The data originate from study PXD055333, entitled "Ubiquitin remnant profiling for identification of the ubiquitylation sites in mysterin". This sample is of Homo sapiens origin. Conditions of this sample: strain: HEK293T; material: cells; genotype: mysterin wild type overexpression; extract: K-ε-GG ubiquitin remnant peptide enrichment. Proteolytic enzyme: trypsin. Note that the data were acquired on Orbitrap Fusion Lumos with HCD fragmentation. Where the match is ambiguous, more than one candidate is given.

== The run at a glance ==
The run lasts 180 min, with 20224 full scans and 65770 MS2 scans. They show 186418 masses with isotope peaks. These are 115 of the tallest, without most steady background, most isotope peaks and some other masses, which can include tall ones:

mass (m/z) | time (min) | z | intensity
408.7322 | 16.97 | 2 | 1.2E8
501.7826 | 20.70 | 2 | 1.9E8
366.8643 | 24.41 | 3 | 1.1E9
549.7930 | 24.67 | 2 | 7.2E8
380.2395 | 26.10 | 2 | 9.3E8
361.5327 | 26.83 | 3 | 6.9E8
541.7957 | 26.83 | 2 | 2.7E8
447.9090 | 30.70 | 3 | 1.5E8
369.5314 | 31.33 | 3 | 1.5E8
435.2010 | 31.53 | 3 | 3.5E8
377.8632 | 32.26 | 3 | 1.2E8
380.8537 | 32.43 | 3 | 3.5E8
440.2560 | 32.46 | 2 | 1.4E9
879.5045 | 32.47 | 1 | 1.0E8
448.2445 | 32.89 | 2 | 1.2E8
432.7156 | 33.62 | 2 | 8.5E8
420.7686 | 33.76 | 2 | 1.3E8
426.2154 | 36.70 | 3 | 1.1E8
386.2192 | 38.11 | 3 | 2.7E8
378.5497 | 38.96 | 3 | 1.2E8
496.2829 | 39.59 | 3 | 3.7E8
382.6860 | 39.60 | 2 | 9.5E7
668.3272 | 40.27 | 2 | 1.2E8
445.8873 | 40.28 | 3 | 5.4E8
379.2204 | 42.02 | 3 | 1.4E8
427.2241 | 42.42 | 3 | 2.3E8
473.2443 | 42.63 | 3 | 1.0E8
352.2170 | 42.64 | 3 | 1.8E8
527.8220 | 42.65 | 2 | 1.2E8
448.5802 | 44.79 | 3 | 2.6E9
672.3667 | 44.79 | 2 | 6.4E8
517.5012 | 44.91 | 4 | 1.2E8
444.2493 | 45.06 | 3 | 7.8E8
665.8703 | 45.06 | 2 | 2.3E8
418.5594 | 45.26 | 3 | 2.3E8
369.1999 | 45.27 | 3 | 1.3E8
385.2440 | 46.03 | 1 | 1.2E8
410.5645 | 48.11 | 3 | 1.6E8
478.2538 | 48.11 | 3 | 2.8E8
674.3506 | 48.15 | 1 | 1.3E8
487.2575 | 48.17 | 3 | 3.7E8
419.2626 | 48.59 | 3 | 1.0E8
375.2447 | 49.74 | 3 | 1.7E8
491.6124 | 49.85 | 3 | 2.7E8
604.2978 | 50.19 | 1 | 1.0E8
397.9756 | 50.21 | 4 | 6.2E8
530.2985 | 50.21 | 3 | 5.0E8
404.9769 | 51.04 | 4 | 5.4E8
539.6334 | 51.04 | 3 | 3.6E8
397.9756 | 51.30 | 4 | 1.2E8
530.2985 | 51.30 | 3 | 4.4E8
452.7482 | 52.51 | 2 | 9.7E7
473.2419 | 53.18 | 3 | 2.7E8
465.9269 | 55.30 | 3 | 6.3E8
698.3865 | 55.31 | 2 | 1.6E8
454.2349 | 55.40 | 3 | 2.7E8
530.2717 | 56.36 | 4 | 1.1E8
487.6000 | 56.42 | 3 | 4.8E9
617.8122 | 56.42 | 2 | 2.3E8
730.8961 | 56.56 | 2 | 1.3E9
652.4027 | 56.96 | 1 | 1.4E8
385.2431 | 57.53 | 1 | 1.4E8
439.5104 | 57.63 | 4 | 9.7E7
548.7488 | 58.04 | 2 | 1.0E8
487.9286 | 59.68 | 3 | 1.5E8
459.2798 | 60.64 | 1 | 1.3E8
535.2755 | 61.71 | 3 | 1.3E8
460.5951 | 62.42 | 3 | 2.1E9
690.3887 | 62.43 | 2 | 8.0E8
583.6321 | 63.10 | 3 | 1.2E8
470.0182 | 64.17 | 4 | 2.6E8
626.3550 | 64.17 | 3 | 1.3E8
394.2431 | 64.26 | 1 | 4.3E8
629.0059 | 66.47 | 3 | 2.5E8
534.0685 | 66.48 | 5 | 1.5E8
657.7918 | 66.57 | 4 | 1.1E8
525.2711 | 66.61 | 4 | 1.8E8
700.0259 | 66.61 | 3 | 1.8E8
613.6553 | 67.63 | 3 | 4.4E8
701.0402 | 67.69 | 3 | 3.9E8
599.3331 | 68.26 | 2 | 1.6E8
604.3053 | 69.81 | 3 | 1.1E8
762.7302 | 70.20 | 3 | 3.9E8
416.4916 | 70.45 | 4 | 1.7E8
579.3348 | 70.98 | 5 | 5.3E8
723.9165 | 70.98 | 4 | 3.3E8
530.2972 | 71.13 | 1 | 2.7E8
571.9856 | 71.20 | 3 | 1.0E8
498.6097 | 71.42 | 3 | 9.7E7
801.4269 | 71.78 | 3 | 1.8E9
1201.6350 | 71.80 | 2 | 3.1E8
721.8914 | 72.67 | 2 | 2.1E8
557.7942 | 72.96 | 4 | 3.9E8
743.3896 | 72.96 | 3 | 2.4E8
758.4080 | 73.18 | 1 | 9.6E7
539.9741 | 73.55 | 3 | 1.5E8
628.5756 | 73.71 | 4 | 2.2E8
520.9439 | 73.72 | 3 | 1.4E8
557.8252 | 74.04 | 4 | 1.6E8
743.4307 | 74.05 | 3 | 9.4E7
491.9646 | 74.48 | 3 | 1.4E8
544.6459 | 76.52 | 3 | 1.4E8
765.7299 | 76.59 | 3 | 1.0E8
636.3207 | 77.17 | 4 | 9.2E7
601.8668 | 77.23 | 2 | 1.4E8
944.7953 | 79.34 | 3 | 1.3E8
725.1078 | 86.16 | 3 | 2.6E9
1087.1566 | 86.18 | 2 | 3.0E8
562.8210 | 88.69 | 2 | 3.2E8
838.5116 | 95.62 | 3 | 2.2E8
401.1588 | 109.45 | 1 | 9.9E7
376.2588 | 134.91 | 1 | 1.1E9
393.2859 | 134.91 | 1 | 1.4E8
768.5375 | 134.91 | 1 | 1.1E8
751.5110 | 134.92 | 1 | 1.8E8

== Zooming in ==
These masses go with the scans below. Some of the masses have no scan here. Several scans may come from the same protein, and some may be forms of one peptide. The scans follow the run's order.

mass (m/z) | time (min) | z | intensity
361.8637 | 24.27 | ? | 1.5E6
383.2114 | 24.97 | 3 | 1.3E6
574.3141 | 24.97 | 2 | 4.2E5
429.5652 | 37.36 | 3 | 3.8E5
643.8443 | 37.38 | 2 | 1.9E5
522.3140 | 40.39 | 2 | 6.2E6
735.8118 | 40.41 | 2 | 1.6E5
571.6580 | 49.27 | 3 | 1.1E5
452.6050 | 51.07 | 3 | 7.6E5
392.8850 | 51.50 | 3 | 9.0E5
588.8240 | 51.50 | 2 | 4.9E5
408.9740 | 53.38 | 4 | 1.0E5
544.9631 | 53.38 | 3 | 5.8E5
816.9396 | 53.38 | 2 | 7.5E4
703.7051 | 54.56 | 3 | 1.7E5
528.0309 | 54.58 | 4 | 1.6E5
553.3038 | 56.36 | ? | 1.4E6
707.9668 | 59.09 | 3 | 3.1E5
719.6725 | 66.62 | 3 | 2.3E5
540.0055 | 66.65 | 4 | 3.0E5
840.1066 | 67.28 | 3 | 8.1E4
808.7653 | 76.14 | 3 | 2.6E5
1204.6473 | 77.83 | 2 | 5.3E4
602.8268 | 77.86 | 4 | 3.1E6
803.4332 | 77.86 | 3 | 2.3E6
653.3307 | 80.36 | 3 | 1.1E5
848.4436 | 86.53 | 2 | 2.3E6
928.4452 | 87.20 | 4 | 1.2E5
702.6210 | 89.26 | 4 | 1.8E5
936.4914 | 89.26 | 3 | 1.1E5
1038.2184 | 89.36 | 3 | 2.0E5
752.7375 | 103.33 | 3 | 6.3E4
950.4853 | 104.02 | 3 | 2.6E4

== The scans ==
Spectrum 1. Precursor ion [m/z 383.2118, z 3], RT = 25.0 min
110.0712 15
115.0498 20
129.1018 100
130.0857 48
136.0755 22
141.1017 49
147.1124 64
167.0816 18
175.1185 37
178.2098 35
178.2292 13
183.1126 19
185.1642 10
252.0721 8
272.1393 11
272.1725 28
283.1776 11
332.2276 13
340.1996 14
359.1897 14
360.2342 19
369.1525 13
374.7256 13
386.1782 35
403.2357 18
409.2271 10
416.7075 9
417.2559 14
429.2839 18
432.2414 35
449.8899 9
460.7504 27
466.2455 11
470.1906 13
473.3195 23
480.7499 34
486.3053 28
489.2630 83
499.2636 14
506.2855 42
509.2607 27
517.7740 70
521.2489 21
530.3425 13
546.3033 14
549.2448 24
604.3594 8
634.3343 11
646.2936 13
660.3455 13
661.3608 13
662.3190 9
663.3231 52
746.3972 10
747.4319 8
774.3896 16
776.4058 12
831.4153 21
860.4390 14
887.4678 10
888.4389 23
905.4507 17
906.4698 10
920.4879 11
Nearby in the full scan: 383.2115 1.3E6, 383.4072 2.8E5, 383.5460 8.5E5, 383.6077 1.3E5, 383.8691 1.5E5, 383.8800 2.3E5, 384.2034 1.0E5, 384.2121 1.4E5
Peak assignments: [(147.1124, "y1 +K"), (486.3053, "y3 +PK[GG]"), (403.2357, "y5++ +RY"), (920.4879, "y6 +D"), (460.7504, "y6++"), (517.7740, "y7++ +N"), (499.2636, "b4"), (662.3190, "b5 +Y"), (129.1018, "y1-H2O"), (130.0857, "y1-NH3"), (509.2607, "y7-NH3++"), (386.1782, "int NDR"), (136.0755, "imm(Y)")]
Putative peptide: LNDRYPK[GG]K (prob. 0.90)
Source protein: Tubulin gamma-1 chain (TUBG1, P23258) (or a close relative)

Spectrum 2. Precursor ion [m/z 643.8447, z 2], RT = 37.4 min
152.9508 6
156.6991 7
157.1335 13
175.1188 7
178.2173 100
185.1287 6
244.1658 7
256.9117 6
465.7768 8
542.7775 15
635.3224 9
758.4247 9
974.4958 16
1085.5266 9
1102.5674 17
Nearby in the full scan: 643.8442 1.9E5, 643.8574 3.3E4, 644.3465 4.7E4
Peak assignments: [(175.1188, "y1 +R"), (758.4247, "y5"), (974.4958, "y7 +DT"), (1102.5674, "y8 +Q"), (185.1287, "b2 +AI"), (1085.5266, "y8-NH3"), (542.7775, "y8-H2O++"), (157.1335, "a2"), (635.3224, "precursor-NH3++")]
Putative peptide: AIQDTNNLK[GG]R (prob. 0.90)
Source protein: Protein Njmu-R1 (C17orf75, Q9HAS0)

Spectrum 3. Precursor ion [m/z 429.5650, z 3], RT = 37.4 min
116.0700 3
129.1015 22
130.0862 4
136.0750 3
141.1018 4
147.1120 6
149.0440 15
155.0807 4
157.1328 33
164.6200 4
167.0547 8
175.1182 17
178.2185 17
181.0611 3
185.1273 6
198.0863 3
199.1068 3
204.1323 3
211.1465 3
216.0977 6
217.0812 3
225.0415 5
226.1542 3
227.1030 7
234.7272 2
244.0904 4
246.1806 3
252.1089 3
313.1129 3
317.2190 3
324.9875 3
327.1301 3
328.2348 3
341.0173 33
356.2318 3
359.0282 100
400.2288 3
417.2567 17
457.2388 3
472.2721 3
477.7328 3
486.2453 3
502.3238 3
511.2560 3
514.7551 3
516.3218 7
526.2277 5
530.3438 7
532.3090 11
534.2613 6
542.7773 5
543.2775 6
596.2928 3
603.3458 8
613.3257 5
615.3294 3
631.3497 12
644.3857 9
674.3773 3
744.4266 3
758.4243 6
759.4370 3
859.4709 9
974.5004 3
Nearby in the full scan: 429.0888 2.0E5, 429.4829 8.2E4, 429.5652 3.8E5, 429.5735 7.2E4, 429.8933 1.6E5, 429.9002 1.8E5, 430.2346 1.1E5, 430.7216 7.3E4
The same neutral mass as scan 2, in a different charge state and at about the same time. Shared peaks include scan 2's b2, y1, y5 and y7.
Peak assignments: [(175.1182, "y1 +R"), (417.2567, "y2 +K[GG]"), (530.3438, "y3 +L"), (644.3857, "y4 +N"), (758.4243, "y5 +N"), (859.4709, "y6 +T"), (974.5004, "y7 +D"), (185.1273, "b2 +AI"), (400.2288, "y2-NH3"), (542.7773, "y8-H2O++"), (511.2560, "b5-H2O"), (157.1328, "a2"), (543.2775, "y8-H2O++ M+1")]
Putative peptide: AIQDTNNLK[GG]R (prob. 0.99)
Source protein: Protein Njmu-R1 (C17orf75, Q9HAS0)

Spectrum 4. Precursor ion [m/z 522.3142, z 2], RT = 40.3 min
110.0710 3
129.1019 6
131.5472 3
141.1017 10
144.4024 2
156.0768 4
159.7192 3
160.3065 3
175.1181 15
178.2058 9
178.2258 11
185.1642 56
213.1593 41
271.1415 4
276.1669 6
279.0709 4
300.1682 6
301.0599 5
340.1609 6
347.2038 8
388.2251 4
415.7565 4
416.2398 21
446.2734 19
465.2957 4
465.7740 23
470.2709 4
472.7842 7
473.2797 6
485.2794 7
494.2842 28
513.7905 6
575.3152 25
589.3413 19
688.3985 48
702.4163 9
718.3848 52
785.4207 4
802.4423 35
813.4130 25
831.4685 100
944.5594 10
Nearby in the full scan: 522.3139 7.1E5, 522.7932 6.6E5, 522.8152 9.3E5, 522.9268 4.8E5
Peak assignments: [(175.1181, "y1 +R"), (276.1669, "y2 +T"), (347.2038, "y3 +A"), (589.3413, "y4 +K[GG]"), (718.3848, "y5 +E"), (831.4685, "y6 +L"), (416.2398, "y6++"), (944.5594, "y7 +L"), (472.7842, "y7++"), (213.1593, "b2 +VL"), (185.1642, "a2")]
Putative peptide: VLLEK[GG]ATR (prob. 0.99)
Source protein: Calcyclin-binding protein (CACYBP, Q9HB71)

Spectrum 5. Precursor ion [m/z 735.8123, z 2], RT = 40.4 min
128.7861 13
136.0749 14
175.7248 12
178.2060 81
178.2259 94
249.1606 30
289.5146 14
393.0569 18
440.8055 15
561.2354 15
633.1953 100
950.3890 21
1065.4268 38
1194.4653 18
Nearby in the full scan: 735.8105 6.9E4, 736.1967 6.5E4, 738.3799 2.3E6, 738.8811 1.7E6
Peak assignments: [(950.3890, "y7"), (1065.4268, "y8 +D"), (1194.4653, "y9 +E"), (249.1606, "a2"), (136.0749, "imm(Y)")]
Putative peptide: IYEDGDDDMK[GG]R (prob. 0.90)
Source protein: Calcyclin-binding protein (CACYBP, Q9HB71)

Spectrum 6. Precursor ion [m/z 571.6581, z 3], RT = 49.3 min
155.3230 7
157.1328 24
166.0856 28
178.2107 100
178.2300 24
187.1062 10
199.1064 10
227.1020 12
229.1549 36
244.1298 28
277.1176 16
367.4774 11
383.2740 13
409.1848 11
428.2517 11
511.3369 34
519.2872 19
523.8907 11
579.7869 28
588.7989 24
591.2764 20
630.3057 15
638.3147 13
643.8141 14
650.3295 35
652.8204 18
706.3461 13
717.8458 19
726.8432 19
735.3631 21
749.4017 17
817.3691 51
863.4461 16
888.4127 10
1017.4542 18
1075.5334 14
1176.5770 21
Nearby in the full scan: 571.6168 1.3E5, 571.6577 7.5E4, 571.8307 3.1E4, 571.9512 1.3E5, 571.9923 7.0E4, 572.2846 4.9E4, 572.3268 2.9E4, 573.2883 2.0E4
Peak assignments: [(519.2872, "y5"), (650.3295, "y6 +M"), (749.4017, "y7 +V"), (863.4461, "y8 +N"), (383.2740, "b3 +RLL"), (511.3369, "b4 +Q")]
Putative peptide: RLLQPK[GG]NVMVSTGR (prob. 0.90)
Source protein: Tubulin gamma-1 chain (TUBG1, P23258) (or a close relative)

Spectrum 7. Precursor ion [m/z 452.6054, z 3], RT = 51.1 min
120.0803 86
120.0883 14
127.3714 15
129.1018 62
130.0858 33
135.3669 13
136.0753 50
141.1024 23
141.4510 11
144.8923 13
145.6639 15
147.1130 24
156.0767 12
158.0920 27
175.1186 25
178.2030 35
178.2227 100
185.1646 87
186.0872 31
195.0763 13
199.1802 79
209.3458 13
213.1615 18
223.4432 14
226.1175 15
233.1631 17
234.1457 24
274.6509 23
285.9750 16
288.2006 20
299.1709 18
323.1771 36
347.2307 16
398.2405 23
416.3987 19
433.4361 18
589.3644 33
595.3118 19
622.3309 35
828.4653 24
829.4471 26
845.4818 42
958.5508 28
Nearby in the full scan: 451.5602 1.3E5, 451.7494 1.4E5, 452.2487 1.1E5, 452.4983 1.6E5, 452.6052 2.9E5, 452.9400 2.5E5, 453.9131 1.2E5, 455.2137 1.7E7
Peak assignments: [(147.1130, "y1 +K"), (234.1457, "y2 +S"), (347.2307, "y3 +L"), (589.3644, "y4 +K[GG]"), (845.4818, "y6 +QQ"), (958.5508, "y7 +I"), (213.1615, "b2 +LV"), (398.2405, "b4 +NA"), (129.1018, "y1-H2O"), (130.0858, "y1-NH3"), (828.4653, "y6-NH3"), (185.1646, "a2"), (299.1709, "int NAI")]
Putative peptide: LVNAIQQK[GG]LSK (prob. 0.99)
Source protein: Apoptotic protease-activating factor 1 (APAF1, O14727)

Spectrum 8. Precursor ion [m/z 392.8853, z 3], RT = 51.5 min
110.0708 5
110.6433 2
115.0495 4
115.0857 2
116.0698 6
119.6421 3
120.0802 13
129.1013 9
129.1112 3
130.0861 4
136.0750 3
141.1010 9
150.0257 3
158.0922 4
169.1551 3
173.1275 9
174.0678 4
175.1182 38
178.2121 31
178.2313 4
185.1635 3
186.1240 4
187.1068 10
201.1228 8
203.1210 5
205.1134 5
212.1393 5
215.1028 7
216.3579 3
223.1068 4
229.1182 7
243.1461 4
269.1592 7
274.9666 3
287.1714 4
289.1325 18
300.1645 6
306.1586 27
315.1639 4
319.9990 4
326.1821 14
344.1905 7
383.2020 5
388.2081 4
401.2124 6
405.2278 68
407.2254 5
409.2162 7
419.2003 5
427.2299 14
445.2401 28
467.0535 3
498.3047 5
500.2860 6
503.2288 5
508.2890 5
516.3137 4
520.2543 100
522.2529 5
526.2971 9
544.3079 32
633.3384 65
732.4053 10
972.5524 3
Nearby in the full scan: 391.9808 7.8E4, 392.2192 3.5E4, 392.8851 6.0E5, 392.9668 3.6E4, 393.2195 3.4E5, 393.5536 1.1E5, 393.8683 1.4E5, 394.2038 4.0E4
Peak assignments: [(175.1182, "y1 +R"), (306.1586, "y2 +M"), (405.2278, "y3 +V"), (520.2543, "y4 +D"), (633.3384, "y5 +L"), (732.4053, "y6 +V"), (344.1905, "b2 +K[GG]T"), (445.2401, "b3 +T"), (544.3079, "b4 +V"), (158.0922, "y1-NH3"), (289.1325, "y2-NH3"), (503.2288, "y4-NH3"), (326.1821, "b2-H2O"), (427.2299, "b3-H2O"), (526.2971, "b4-H2O"), (516.3137, "a4"), (173.1275, "int TV-CO"), (187.1068, "int DV-CO"), (201.1228, "int TV"), (215.1028, "int DV"), (229.1182, "int LD")]
Putative peptide: K[GG]TTVLDVMR (prob. 0.99)
Source protein: Tubulin gamma-1 chain (TUBG1, P23258) (or a close relative)

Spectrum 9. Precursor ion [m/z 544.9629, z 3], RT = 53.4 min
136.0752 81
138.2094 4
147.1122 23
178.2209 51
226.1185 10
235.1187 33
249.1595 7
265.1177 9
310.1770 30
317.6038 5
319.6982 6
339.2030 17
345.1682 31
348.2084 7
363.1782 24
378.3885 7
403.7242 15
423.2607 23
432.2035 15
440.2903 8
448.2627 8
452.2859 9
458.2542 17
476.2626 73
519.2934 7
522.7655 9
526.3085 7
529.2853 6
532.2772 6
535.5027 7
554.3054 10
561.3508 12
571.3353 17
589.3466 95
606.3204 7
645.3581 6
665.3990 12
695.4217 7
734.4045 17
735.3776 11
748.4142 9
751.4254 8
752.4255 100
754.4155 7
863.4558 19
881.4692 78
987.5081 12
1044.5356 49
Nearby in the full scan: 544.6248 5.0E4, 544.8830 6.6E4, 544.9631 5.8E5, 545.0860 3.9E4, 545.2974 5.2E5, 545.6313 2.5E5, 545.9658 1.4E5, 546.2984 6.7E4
Peak assignments: [(147.1122, "y1 +K"), (310.1770, "y2 +Y"), (423.2607, "y3 +L"), (665.3990, "y4 +K[GG]"), (752.4255, "y5 +S"), (881.4692, "y6 +E"), (1044.5356, "y7 +Y"), (748.4142, "y11++"), (235.1187, "b2 +HP"), (363.1782, "b3 +Q"), (476.2626, "b4 +L"), (589.3466, "b5 +L"), (345.1682, "b3-H2O"), (458.2542, "b4-H2O"), (571.3353, "b5-H2O"), (734.4045, "b6-H2O"), (735.3776, "b6-NH3"), (561.3508, "a5"), (226.1185, "int PQ"), (339.2030, "int PQL"), (452.2859, "int PQLL"), (519.2934, "int K[GG]LY"), (136.0752, "imm(Y)")]
Putative peptide: HPQLLYESK[GG]LYK (prob. 0.99)
Source protein: Casein kinase I isoform alpha (CSNK1A1, P48729)

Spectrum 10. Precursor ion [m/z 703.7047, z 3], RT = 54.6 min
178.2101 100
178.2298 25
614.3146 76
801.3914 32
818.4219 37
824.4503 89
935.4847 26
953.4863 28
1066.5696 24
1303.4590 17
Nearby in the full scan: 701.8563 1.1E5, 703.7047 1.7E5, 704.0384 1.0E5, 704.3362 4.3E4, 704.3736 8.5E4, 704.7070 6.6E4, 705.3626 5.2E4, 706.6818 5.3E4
Peak assignments: [(614.3146, "y6"), (824.4503, "y8 +PI"), (953.4863, "y9 +E"), (1066.5696, "y10 +I"), (801.3914, "b7"), (935.4847, "y9-H2O")]
Putative peptide: KGQEVC[Carbamidomethyl]VK[GG]IEPIPGESPK (prob. 0.85); alternatively none of these (prob. 0.15)
Source protein: Eukaryotic translation initiation factor 5B (EIF5B, O60841)

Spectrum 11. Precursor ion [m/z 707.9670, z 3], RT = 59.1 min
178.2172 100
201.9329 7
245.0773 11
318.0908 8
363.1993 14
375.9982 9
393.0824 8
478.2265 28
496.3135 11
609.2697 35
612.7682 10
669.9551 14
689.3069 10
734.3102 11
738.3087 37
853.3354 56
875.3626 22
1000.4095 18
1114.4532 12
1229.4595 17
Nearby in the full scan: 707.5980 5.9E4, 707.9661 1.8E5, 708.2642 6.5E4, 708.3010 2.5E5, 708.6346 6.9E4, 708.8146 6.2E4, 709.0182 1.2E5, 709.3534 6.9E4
Peak assignments: [(363.1993, "y3 +TSR"), (478.2265, "y4 +D"), (609.2697, "y5 +M"), (738.3087, "y6 +E"), (853.3354, "y7 +D"), (1000.4095, "y8 +F"), (1114.4532, "y9 +N"), (1229.4595, "y10 +D"), (875.3626, "y13++ +MFK[GG]"), (245.0773, "int ED")]
Putative peptide: KEDMFK[GG]DNFDEMDTSR (prob. 0.70); alternatively K[GG]EDMFKDNFDEMDTSR (prob. 0.25)
Localization is not certain.
Source protein: Tubulin gamma-1 chain (TUBG1, P23258)

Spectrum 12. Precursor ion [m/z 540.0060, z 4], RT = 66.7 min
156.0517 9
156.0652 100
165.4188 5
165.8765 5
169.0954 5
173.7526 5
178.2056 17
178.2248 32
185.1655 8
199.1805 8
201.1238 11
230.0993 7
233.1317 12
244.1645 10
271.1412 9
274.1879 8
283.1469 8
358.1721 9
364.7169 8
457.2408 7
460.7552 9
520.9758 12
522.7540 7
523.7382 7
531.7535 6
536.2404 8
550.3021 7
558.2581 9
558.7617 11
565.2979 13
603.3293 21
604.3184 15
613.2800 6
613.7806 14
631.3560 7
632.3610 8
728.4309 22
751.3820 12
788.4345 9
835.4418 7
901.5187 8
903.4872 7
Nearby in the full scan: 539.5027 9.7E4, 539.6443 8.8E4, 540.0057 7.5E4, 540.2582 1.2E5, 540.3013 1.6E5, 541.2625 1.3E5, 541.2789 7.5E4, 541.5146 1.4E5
Peak assignments: [(558.2581, "y9++"), (358.1721, "b2 +K[GG]D"), (457.2408, "b3 +V"), (604.3184, "b4 +F"), (751.3820, "b5 +F"), (613.2800, "y10-H2O++"), (613.7806, "y10-NH3++"), (558.7617, "y9++ M+1")]
Putative peptide: K[GG]DVFFYQADDEHYIPR (prob. 0.90)
Source protein: Tubulin gamma-1 chain (TUBG1, P23258) (or a close relative)

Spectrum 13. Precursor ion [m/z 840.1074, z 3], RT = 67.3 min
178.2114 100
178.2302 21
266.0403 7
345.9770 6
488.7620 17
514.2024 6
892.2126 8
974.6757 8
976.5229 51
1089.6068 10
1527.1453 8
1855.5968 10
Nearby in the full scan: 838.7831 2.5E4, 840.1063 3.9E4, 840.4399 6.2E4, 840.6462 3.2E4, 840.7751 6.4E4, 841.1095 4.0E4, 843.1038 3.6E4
Peak assignments: [(976.5229, "y7"), (488.7620, "y7++"), (1089.6068, "y8 +I")]
Putative peptide: GIPHSASPVSPDGVQIPLK[GG]EYGR (prob. 0.60); alternatively none of these (prob. 0.40)
Source protein: Inactive rhomboid protein 2 (RHBDF2, Q6PJF5), if the peptide is right

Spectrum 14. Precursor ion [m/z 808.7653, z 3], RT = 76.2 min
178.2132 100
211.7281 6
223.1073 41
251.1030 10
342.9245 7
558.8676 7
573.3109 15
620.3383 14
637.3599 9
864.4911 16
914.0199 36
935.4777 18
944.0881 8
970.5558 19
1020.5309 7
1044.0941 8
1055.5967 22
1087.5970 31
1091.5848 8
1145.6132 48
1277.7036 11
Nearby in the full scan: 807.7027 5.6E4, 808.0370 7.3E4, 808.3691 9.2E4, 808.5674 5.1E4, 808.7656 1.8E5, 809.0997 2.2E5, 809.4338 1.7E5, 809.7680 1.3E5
Peak assignments: [(620.3383, "y5"), (935.4777, "y8 +SVE"), (1145.6132, "y10 +PI"), (573.3109, "y10++"), (637.3599, "y11++ +K"), (864.4911, "y15++"), (914.0199, "y16++ +V"), (970.5558, "y17++ +I"), (1044.0941, "y18++ +M[Oxidation]"), (1087.5970, "y19++ +S"), (251.1030, "b2 +SY"), (1055.5967, "y19-CH4SO++"), (223.1073, "a2")]
Putative peptide: SYSM[Oxidation]IVNNLLKPISVEGSSK[GG]K (prob. 0.80); alternatively SYSM[Oxidation]IVNNLLKPISVEGSSKK[GG] (prob. 0.10)
Localization is not certain.
Source protein: Calcyclin-binding protein (CACYBP, Q9HB71)

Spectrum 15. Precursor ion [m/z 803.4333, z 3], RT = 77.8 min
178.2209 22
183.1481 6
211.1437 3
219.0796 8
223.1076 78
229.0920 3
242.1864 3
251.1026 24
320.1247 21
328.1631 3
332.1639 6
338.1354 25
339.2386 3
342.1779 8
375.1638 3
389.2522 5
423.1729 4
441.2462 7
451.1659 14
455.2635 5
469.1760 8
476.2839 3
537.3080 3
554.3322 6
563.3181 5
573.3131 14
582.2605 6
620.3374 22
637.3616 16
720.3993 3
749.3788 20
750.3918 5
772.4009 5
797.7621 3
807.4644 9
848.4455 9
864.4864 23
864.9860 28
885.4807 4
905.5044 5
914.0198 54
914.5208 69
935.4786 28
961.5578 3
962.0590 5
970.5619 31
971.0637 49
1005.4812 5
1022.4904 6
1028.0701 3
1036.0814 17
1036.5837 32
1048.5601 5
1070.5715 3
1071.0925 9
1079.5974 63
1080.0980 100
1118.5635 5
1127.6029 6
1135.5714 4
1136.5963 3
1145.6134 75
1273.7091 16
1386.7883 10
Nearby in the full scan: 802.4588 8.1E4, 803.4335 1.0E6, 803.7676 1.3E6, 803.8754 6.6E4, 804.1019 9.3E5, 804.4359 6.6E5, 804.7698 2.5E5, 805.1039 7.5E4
Peak assignments: [(389.2522, "y2 +K[GG]K"), (476.2839, "y3 +S"), (563.3181, "y4 +S"), (620.3374, "y5 +G"), (749.3788, "y6 +E"), (848.4455, "y7 +V"), (935.4786, "y8 +S"), (1048.5601, "y9 +I"), (1145.6134, "y10 +P"), (573.3131, "y10++"), (1273.7091, "y11 +K"), (637.3616, "y11++"), (1386.7883, "y12 +L"), (807.4644, "y14++ +NL"), (864.4864, "y15++ +N"), (914.0198, "y16++ +V"), (970.5619, "y17++ +I"), (1036.0814, "y18++ +M"), (1079.5974, "y19++ +S"), (251.1026, "b2 +SY"), (338.1354, "b3 +S"), (469.1760, "b4 +M"), (582.2605, "b5 +I"), (1022.4904, "b9"), (1135.5714, "b10 +L"), (1127.6029, "y10-H2O"), (905.5044, "y16-NH3++"), (961.5578, "y17-H2O++"), (962.0590, "y17-NH3++"), (1071.0925, "y19-NH3++"), (320.1247, "b3-H2O"), (451.1659, "b4-H2O"), (1005.4812, "b9-NH3"), (1118.5635, "b10-NH3"), (223.1076, "a2"), (797.7621, "precursor-NH3+++"), (183.1481, "int PI-CO"), (211.1437, "int PI"), (219.0796, "int SM"), (229.0920, "int NN"), (242.1864, "int LK"), (328.1631, "int VNN"), (332.1639, "int SMI"), (339.2386, "int LKP"), (342.1779, "int NNL"), (441.2462, "int IVNN"), (455.2635, "int NNLL"), (864.9860, "y15++ M+1"), (914.5208, "y16++ M+1"), (971.0637, "y17++ M+1"), (1036.5837, "y18++ M+1"), (1080.0980, "y19++ M+1")]
Putative peptide: SYSMIVNNLLKPISVEGSSK[GG]K (prob. 0.98)
Source protein: Calcyclin-binding protein (CACYBP, Q9HB71)

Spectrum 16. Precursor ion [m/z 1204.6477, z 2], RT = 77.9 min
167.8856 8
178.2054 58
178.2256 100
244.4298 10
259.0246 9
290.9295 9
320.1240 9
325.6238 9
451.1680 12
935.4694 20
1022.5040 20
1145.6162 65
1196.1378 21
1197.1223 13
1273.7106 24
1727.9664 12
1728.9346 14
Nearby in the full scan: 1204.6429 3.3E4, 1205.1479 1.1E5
The same neutral mass as scan 15, in a different charge state and at about the same time. The peaks in common include that scan's b9, y10 and y11.
Peak assignments: [(1145.6162, "y10"), (1273.7106, "y11 +K"), (1727.9664, "y15"), (1022.5040, "b9"), (320.1240, "b3-H2O"), (451.1680, "b4-H2O"), (1196.1378, "precursor-NH3++")]
Putative peptide: SYSMIVNNLLKPISVEGSSK[GG]K (prob. 0.90)
Source protein: Calcyclin-binding protein (CACYBP, Q9HB71)

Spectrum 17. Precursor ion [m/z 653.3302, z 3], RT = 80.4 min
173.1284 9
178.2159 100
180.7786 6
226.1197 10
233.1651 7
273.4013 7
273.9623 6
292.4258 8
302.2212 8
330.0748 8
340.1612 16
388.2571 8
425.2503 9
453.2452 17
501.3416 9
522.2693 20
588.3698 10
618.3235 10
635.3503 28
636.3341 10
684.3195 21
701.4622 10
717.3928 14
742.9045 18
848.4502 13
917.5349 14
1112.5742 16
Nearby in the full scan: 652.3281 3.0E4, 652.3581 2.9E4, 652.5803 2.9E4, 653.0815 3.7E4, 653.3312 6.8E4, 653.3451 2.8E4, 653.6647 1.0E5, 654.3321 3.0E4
Peak assignments: [(388.2571, "y3 +LQK"), (501.3416, "y4 +I"), (588.3698, "y5 +S"), (701.4622, "y6 +L"), (917.5349, "y8 +TD"), (848.4502, "y13-H2O++")]
Putative peptide: EDIK[GG]DYYTDLSILQK (prob. 0.90)
Source protein: Apoptotic protease-activating factor 1 (APAF1, O14727)

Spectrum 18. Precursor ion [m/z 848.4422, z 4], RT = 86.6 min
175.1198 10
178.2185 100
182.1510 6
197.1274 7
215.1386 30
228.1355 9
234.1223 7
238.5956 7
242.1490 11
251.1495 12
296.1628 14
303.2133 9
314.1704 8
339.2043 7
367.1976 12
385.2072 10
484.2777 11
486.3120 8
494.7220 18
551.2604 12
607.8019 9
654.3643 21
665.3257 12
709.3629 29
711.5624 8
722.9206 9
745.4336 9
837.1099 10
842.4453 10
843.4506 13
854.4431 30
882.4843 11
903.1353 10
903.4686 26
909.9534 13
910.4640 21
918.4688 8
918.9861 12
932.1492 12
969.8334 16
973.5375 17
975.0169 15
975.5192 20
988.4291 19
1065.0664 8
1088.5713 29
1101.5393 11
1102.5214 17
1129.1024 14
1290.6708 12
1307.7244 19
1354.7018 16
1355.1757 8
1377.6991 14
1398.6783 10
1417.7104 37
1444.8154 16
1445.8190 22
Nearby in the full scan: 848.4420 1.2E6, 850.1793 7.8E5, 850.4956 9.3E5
Peak assignments: [(175.1198, "y1 +R"), (745.4336, "y5"), (882.4843, "y6 +H"), (1307.7244, "y10"), (654.3643, "y10++"), (854.4431, "y14++"), (918.4688, "y15++ +Q"), (975.0169, "y16++ +I"), (1088.5713, "y18++ +NI"), (988.4291, "b8"), (494.7220, "b8++"), (551.2604, "b9++ +I"), (607.8019, "b10++ +L"), (909.9534, "y15-NH3++"), (975.5192, "y16++ M+1")]
Putative peptide: QTNHC[Carbamidomethyl]YIAILNIIQGEVDPTQVHK[GG]SLQR isolated at M+1 (prob. 0.90)
Source protein: Tubulin gamma-1 chain (TUBG1, P23258) (or a close relative)

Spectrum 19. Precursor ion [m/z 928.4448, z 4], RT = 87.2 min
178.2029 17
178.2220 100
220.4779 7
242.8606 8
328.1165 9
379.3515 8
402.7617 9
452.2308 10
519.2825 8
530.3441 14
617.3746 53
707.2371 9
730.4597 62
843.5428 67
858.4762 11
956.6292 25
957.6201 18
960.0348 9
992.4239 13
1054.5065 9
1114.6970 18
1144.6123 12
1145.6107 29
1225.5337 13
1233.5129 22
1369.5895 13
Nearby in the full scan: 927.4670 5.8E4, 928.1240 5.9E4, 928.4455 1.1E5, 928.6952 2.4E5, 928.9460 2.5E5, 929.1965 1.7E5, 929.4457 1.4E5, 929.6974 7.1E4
Peak assignments: [(530.3441, "y3 +K[GG]IR"), (617.3746, "y4 +S"), (730.4597, "y5 +I"), (843.5428, "y6 +L"), (956.6292, "y7 +L"), (1114.6970, "y9 +GT"), (960.0348, "y19++"), (1233.5129, "b24++"), (328.1165, "b3-H2O")]
Putative peptide: ESESC[Carbamidomethyl]DC[Carbamidomethyl]LQGFQLTHSLGGGTGSGMGTLLISK[GG]IR (prob. 0.60); alternatively none of these (prob. 0.40)
Source protein: Tubulin beta-2A chain (TUBB2A, Q13885) (or a close relative), if the peptide is right

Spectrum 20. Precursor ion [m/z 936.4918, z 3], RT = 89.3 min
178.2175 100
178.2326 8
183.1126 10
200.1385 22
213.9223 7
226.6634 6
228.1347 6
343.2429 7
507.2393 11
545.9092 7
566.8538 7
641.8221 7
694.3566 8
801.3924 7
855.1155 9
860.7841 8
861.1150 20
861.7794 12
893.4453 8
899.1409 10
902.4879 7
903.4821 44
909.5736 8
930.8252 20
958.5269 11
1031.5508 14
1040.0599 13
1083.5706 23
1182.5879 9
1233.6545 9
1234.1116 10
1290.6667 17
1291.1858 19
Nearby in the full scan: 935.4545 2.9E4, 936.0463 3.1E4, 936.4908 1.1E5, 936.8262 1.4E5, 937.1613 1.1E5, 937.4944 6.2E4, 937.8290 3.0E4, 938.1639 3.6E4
Peak assignments: [(507.2393, "y5"), (903.4821, "y9"), (958.5269, "y18++"), (1040.0599, "y19++ +Y"), (1083.5706, "y20++ +S"), (1290.6667, "y23++ +N[Deamidated]GK[GG]"), (860.7841, "y23+++"), (228.1347, "b2 +NL"), (1031.5508, "y19-NH3++"), (200.1385, "a2"), (861.1150, "y23+++ M+1")]
Putative peptide: NLN[Deamidated]GK[GG]SYSMIVNNLLKPISVEGSSK (prob. 0.90)
Source protein: Calcyclin-binding protein (CACYBP, Q9HB71)

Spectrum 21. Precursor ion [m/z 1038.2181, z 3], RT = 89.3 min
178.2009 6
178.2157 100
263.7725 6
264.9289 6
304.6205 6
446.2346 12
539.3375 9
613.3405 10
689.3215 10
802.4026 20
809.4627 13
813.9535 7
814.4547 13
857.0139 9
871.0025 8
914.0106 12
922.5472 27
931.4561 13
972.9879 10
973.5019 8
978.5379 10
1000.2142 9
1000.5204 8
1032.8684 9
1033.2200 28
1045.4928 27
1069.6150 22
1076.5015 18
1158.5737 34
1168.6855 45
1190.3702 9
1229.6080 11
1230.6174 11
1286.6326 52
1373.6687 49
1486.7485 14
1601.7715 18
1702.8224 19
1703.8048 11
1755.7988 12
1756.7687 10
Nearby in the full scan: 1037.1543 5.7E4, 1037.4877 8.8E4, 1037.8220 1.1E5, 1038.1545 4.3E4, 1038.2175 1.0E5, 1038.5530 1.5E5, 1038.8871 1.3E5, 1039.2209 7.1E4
Peak assignments: nothing assigned
Putative peptide: unknown

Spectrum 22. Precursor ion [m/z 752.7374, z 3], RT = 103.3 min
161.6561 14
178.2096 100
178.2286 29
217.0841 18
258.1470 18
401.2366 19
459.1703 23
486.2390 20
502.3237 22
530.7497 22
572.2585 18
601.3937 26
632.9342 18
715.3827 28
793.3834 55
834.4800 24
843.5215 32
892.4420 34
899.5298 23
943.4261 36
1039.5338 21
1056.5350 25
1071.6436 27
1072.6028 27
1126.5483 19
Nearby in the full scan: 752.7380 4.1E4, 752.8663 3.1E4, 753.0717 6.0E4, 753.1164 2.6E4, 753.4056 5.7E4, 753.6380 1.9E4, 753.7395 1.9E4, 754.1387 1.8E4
Peak assignments: [(502.3237, "y4"), (601.3937, "y5 +V"), (843.5215, "y6 +K[GG]"), (1071.6436, "y8 +EV"), (899.5298, "y14++"), (459.1703, "b4"), (572.2585, "b5 +L"), (943.4261, "b8 +QKD"), (1056.5350, "b9 +L"), (258.1470, "y2-H2O"), (834.4800, "y13-NH3++")]
Putative peptide: [Acetyl]-ASEELQKDLEEVK[GG]VLLEK (prob. 0.90)
Source protein: Calcyclin-binding protein (CACYBP, Q9HB71)

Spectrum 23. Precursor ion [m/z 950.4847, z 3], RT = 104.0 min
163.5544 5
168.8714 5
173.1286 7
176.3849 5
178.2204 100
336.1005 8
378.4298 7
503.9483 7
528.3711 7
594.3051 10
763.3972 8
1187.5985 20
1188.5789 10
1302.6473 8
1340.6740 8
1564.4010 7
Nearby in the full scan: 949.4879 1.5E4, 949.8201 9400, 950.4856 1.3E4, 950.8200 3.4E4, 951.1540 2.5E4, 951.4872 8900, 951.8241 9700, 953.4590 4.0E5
Peak assignments: [(1187.5985, "y10"), (594.3051, "y10++"), (1302.6473, "y11 +D"), (173.1286, "a2")]
Putative peptide: SINVK[GG]QFFLNLEDPQEDMEVIVK (prob. 0.60); alternatively none of these (prob. 0.40)
Source protein: Apoptotic protease-activating factor 1 (APAF1, O14727), if the peptide is right

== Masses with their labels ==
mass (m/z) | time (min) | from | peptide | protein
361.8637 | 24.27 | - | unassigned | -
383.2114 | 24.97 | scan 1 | LNDRYPK[GG]K | TUBG1 (or a close relative)
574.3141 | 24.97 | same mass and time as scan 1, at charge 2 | LNDRYPK[GG]K | TUBG1 (or a close relative)
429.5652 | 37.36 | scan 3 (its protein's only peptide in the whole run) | AIQDTNNLK[GG]R | C17orf75 (rests on one peptide)
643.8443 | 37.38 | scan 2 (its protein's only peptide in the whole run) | AIQDTNNLK[GG]R | C17orf75 (rests on one peptide)
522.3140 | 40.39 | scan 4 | VLLEK[GG]ATR | CACYBP
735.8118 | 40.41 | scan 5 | IYEDGDDDMK[GG]R | CACYBP
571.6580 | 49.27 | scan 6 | RLLQPK[GG]NVMVSTGR | TUBG1 (or a close relative)
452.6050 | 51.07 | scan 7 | LVNAIQQK[GG]LSK | APAF1
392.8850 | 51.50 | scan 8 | K[GG]TTVLDVMR | TUBG1 (or a close relative)
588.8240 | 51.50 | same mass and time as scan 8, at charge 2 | K[GG]TTVLDVMR | TUBG1 (or a close relative)
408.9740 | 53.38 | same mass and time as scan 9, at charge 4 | HPQLLYESK[GG]LYK | CSNK1A1
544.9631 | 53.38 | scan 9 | HPQLLYESK[GG]LYK | CSNK1A1
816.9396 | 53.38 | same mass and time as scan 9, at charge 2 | HPQLLYESK[GG]LYK | CSNK1A1
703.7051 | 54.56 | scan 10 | KGQEVC[Carbamidomethyl]VK[GG]IEPIPGESPK | EIF5B
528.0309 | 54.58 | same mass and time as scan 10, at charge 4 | KGQEVC[Carbamidomethyl]VK[GG]IEPIPGESPK | EIF5B
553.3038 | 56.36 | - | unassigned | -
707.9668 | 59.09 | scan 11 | KEDMFK[GG]DNFDEMDTSR (site uncertain) | TUBG1
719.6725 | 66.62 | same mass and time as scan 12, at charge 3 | K[GG]DVFFYQADDEHYIPR | TUBG1 (or a close relative)
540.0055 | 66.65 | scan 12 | K[GG]DVFFYQADDEHYIPR | TUBG1 (or a close relative)
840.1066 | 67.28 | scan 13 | GIPHSASPVSPDGVQIPLK[GG]EYGR (uncertain) | RHBDF2, if the peptide is right
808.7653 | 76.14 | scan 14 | SYSM[Oxidation]IVNNLLKPISVEGSSK[GG]K (site uncertain) | CACYBP
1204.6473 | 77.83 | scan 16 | SYSMIVNNLLKPISVEGSSK[GG]K | CACYBP
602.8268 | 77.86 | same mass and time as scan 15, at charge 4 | SYSMIVNNLLKPISVEGSSK[GG]K | CACYBP
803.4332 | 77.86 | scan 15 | SYSMIVNNLLKPISVEGSSK[GG]K | CACYBP
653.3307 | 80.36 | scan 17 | EDIK[GG]DYYTDLSILQK | APAF1
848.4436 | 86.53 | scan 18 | QTNHC[Carbamidomethyl]YIAILNIIQGEVDPTQVHK[GG]SLQR isolated at M+1 | TUBG1 (or a close relative)
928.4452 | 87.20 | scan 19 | ESESC[Carbamidomethyl]DC[Carbamidomethyl]LQGFQLTHSLGGGTGSGMGTLLISK[GG]IR (uncertain) | TUBB2A (or a close relative), if the peptide is right
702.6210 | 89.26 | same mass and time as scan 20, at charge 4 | NLN[Deamidated]GK[GG]SYSMIVNNLLKPISVEGSSK | CACYBP
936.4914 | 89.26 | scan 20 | NLN[Deamidated]GK[GG]SYSMIVNNLLKPISVEGSSK | CACYBP
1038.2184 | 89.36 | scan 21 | unassigned | -
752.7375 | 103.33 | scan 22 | [Acetyl]-ASEELQKDLEEVK[GG]VLLEK | CACYBP
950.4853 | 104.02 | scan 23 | SINVK[GG]QFFLNLEDPQEDMEVIVK (uncertain) | APAF1, if the peptide is right

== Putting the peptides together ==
- Scans 1, 6, 8, 11, 12 and 18: 6 peptides of Tubulin gamma-1 chain (TUBG1, P23258). These scans cover residues 48-63, 157-164, 287-309, 312-339 and 410-425 of its 451 residues. 5 of the peptides could also come from a close relative.
- Scans 4, 5, 14, 15, 16, 20 and 22: 5 peptides of Calcyclin-binding protein (CACYBP, Q9HB71). These scans cover residues 2-22, 119-144 and 198-208 of its 228 residues.
- Scans 7 and 17: 2 peptides of Apoptotic protease-activating factor 1 (APAF1, O14727). These scans cover residues 132-142 and 377-391 of its 1248 residues. Scan 23 may belong here too.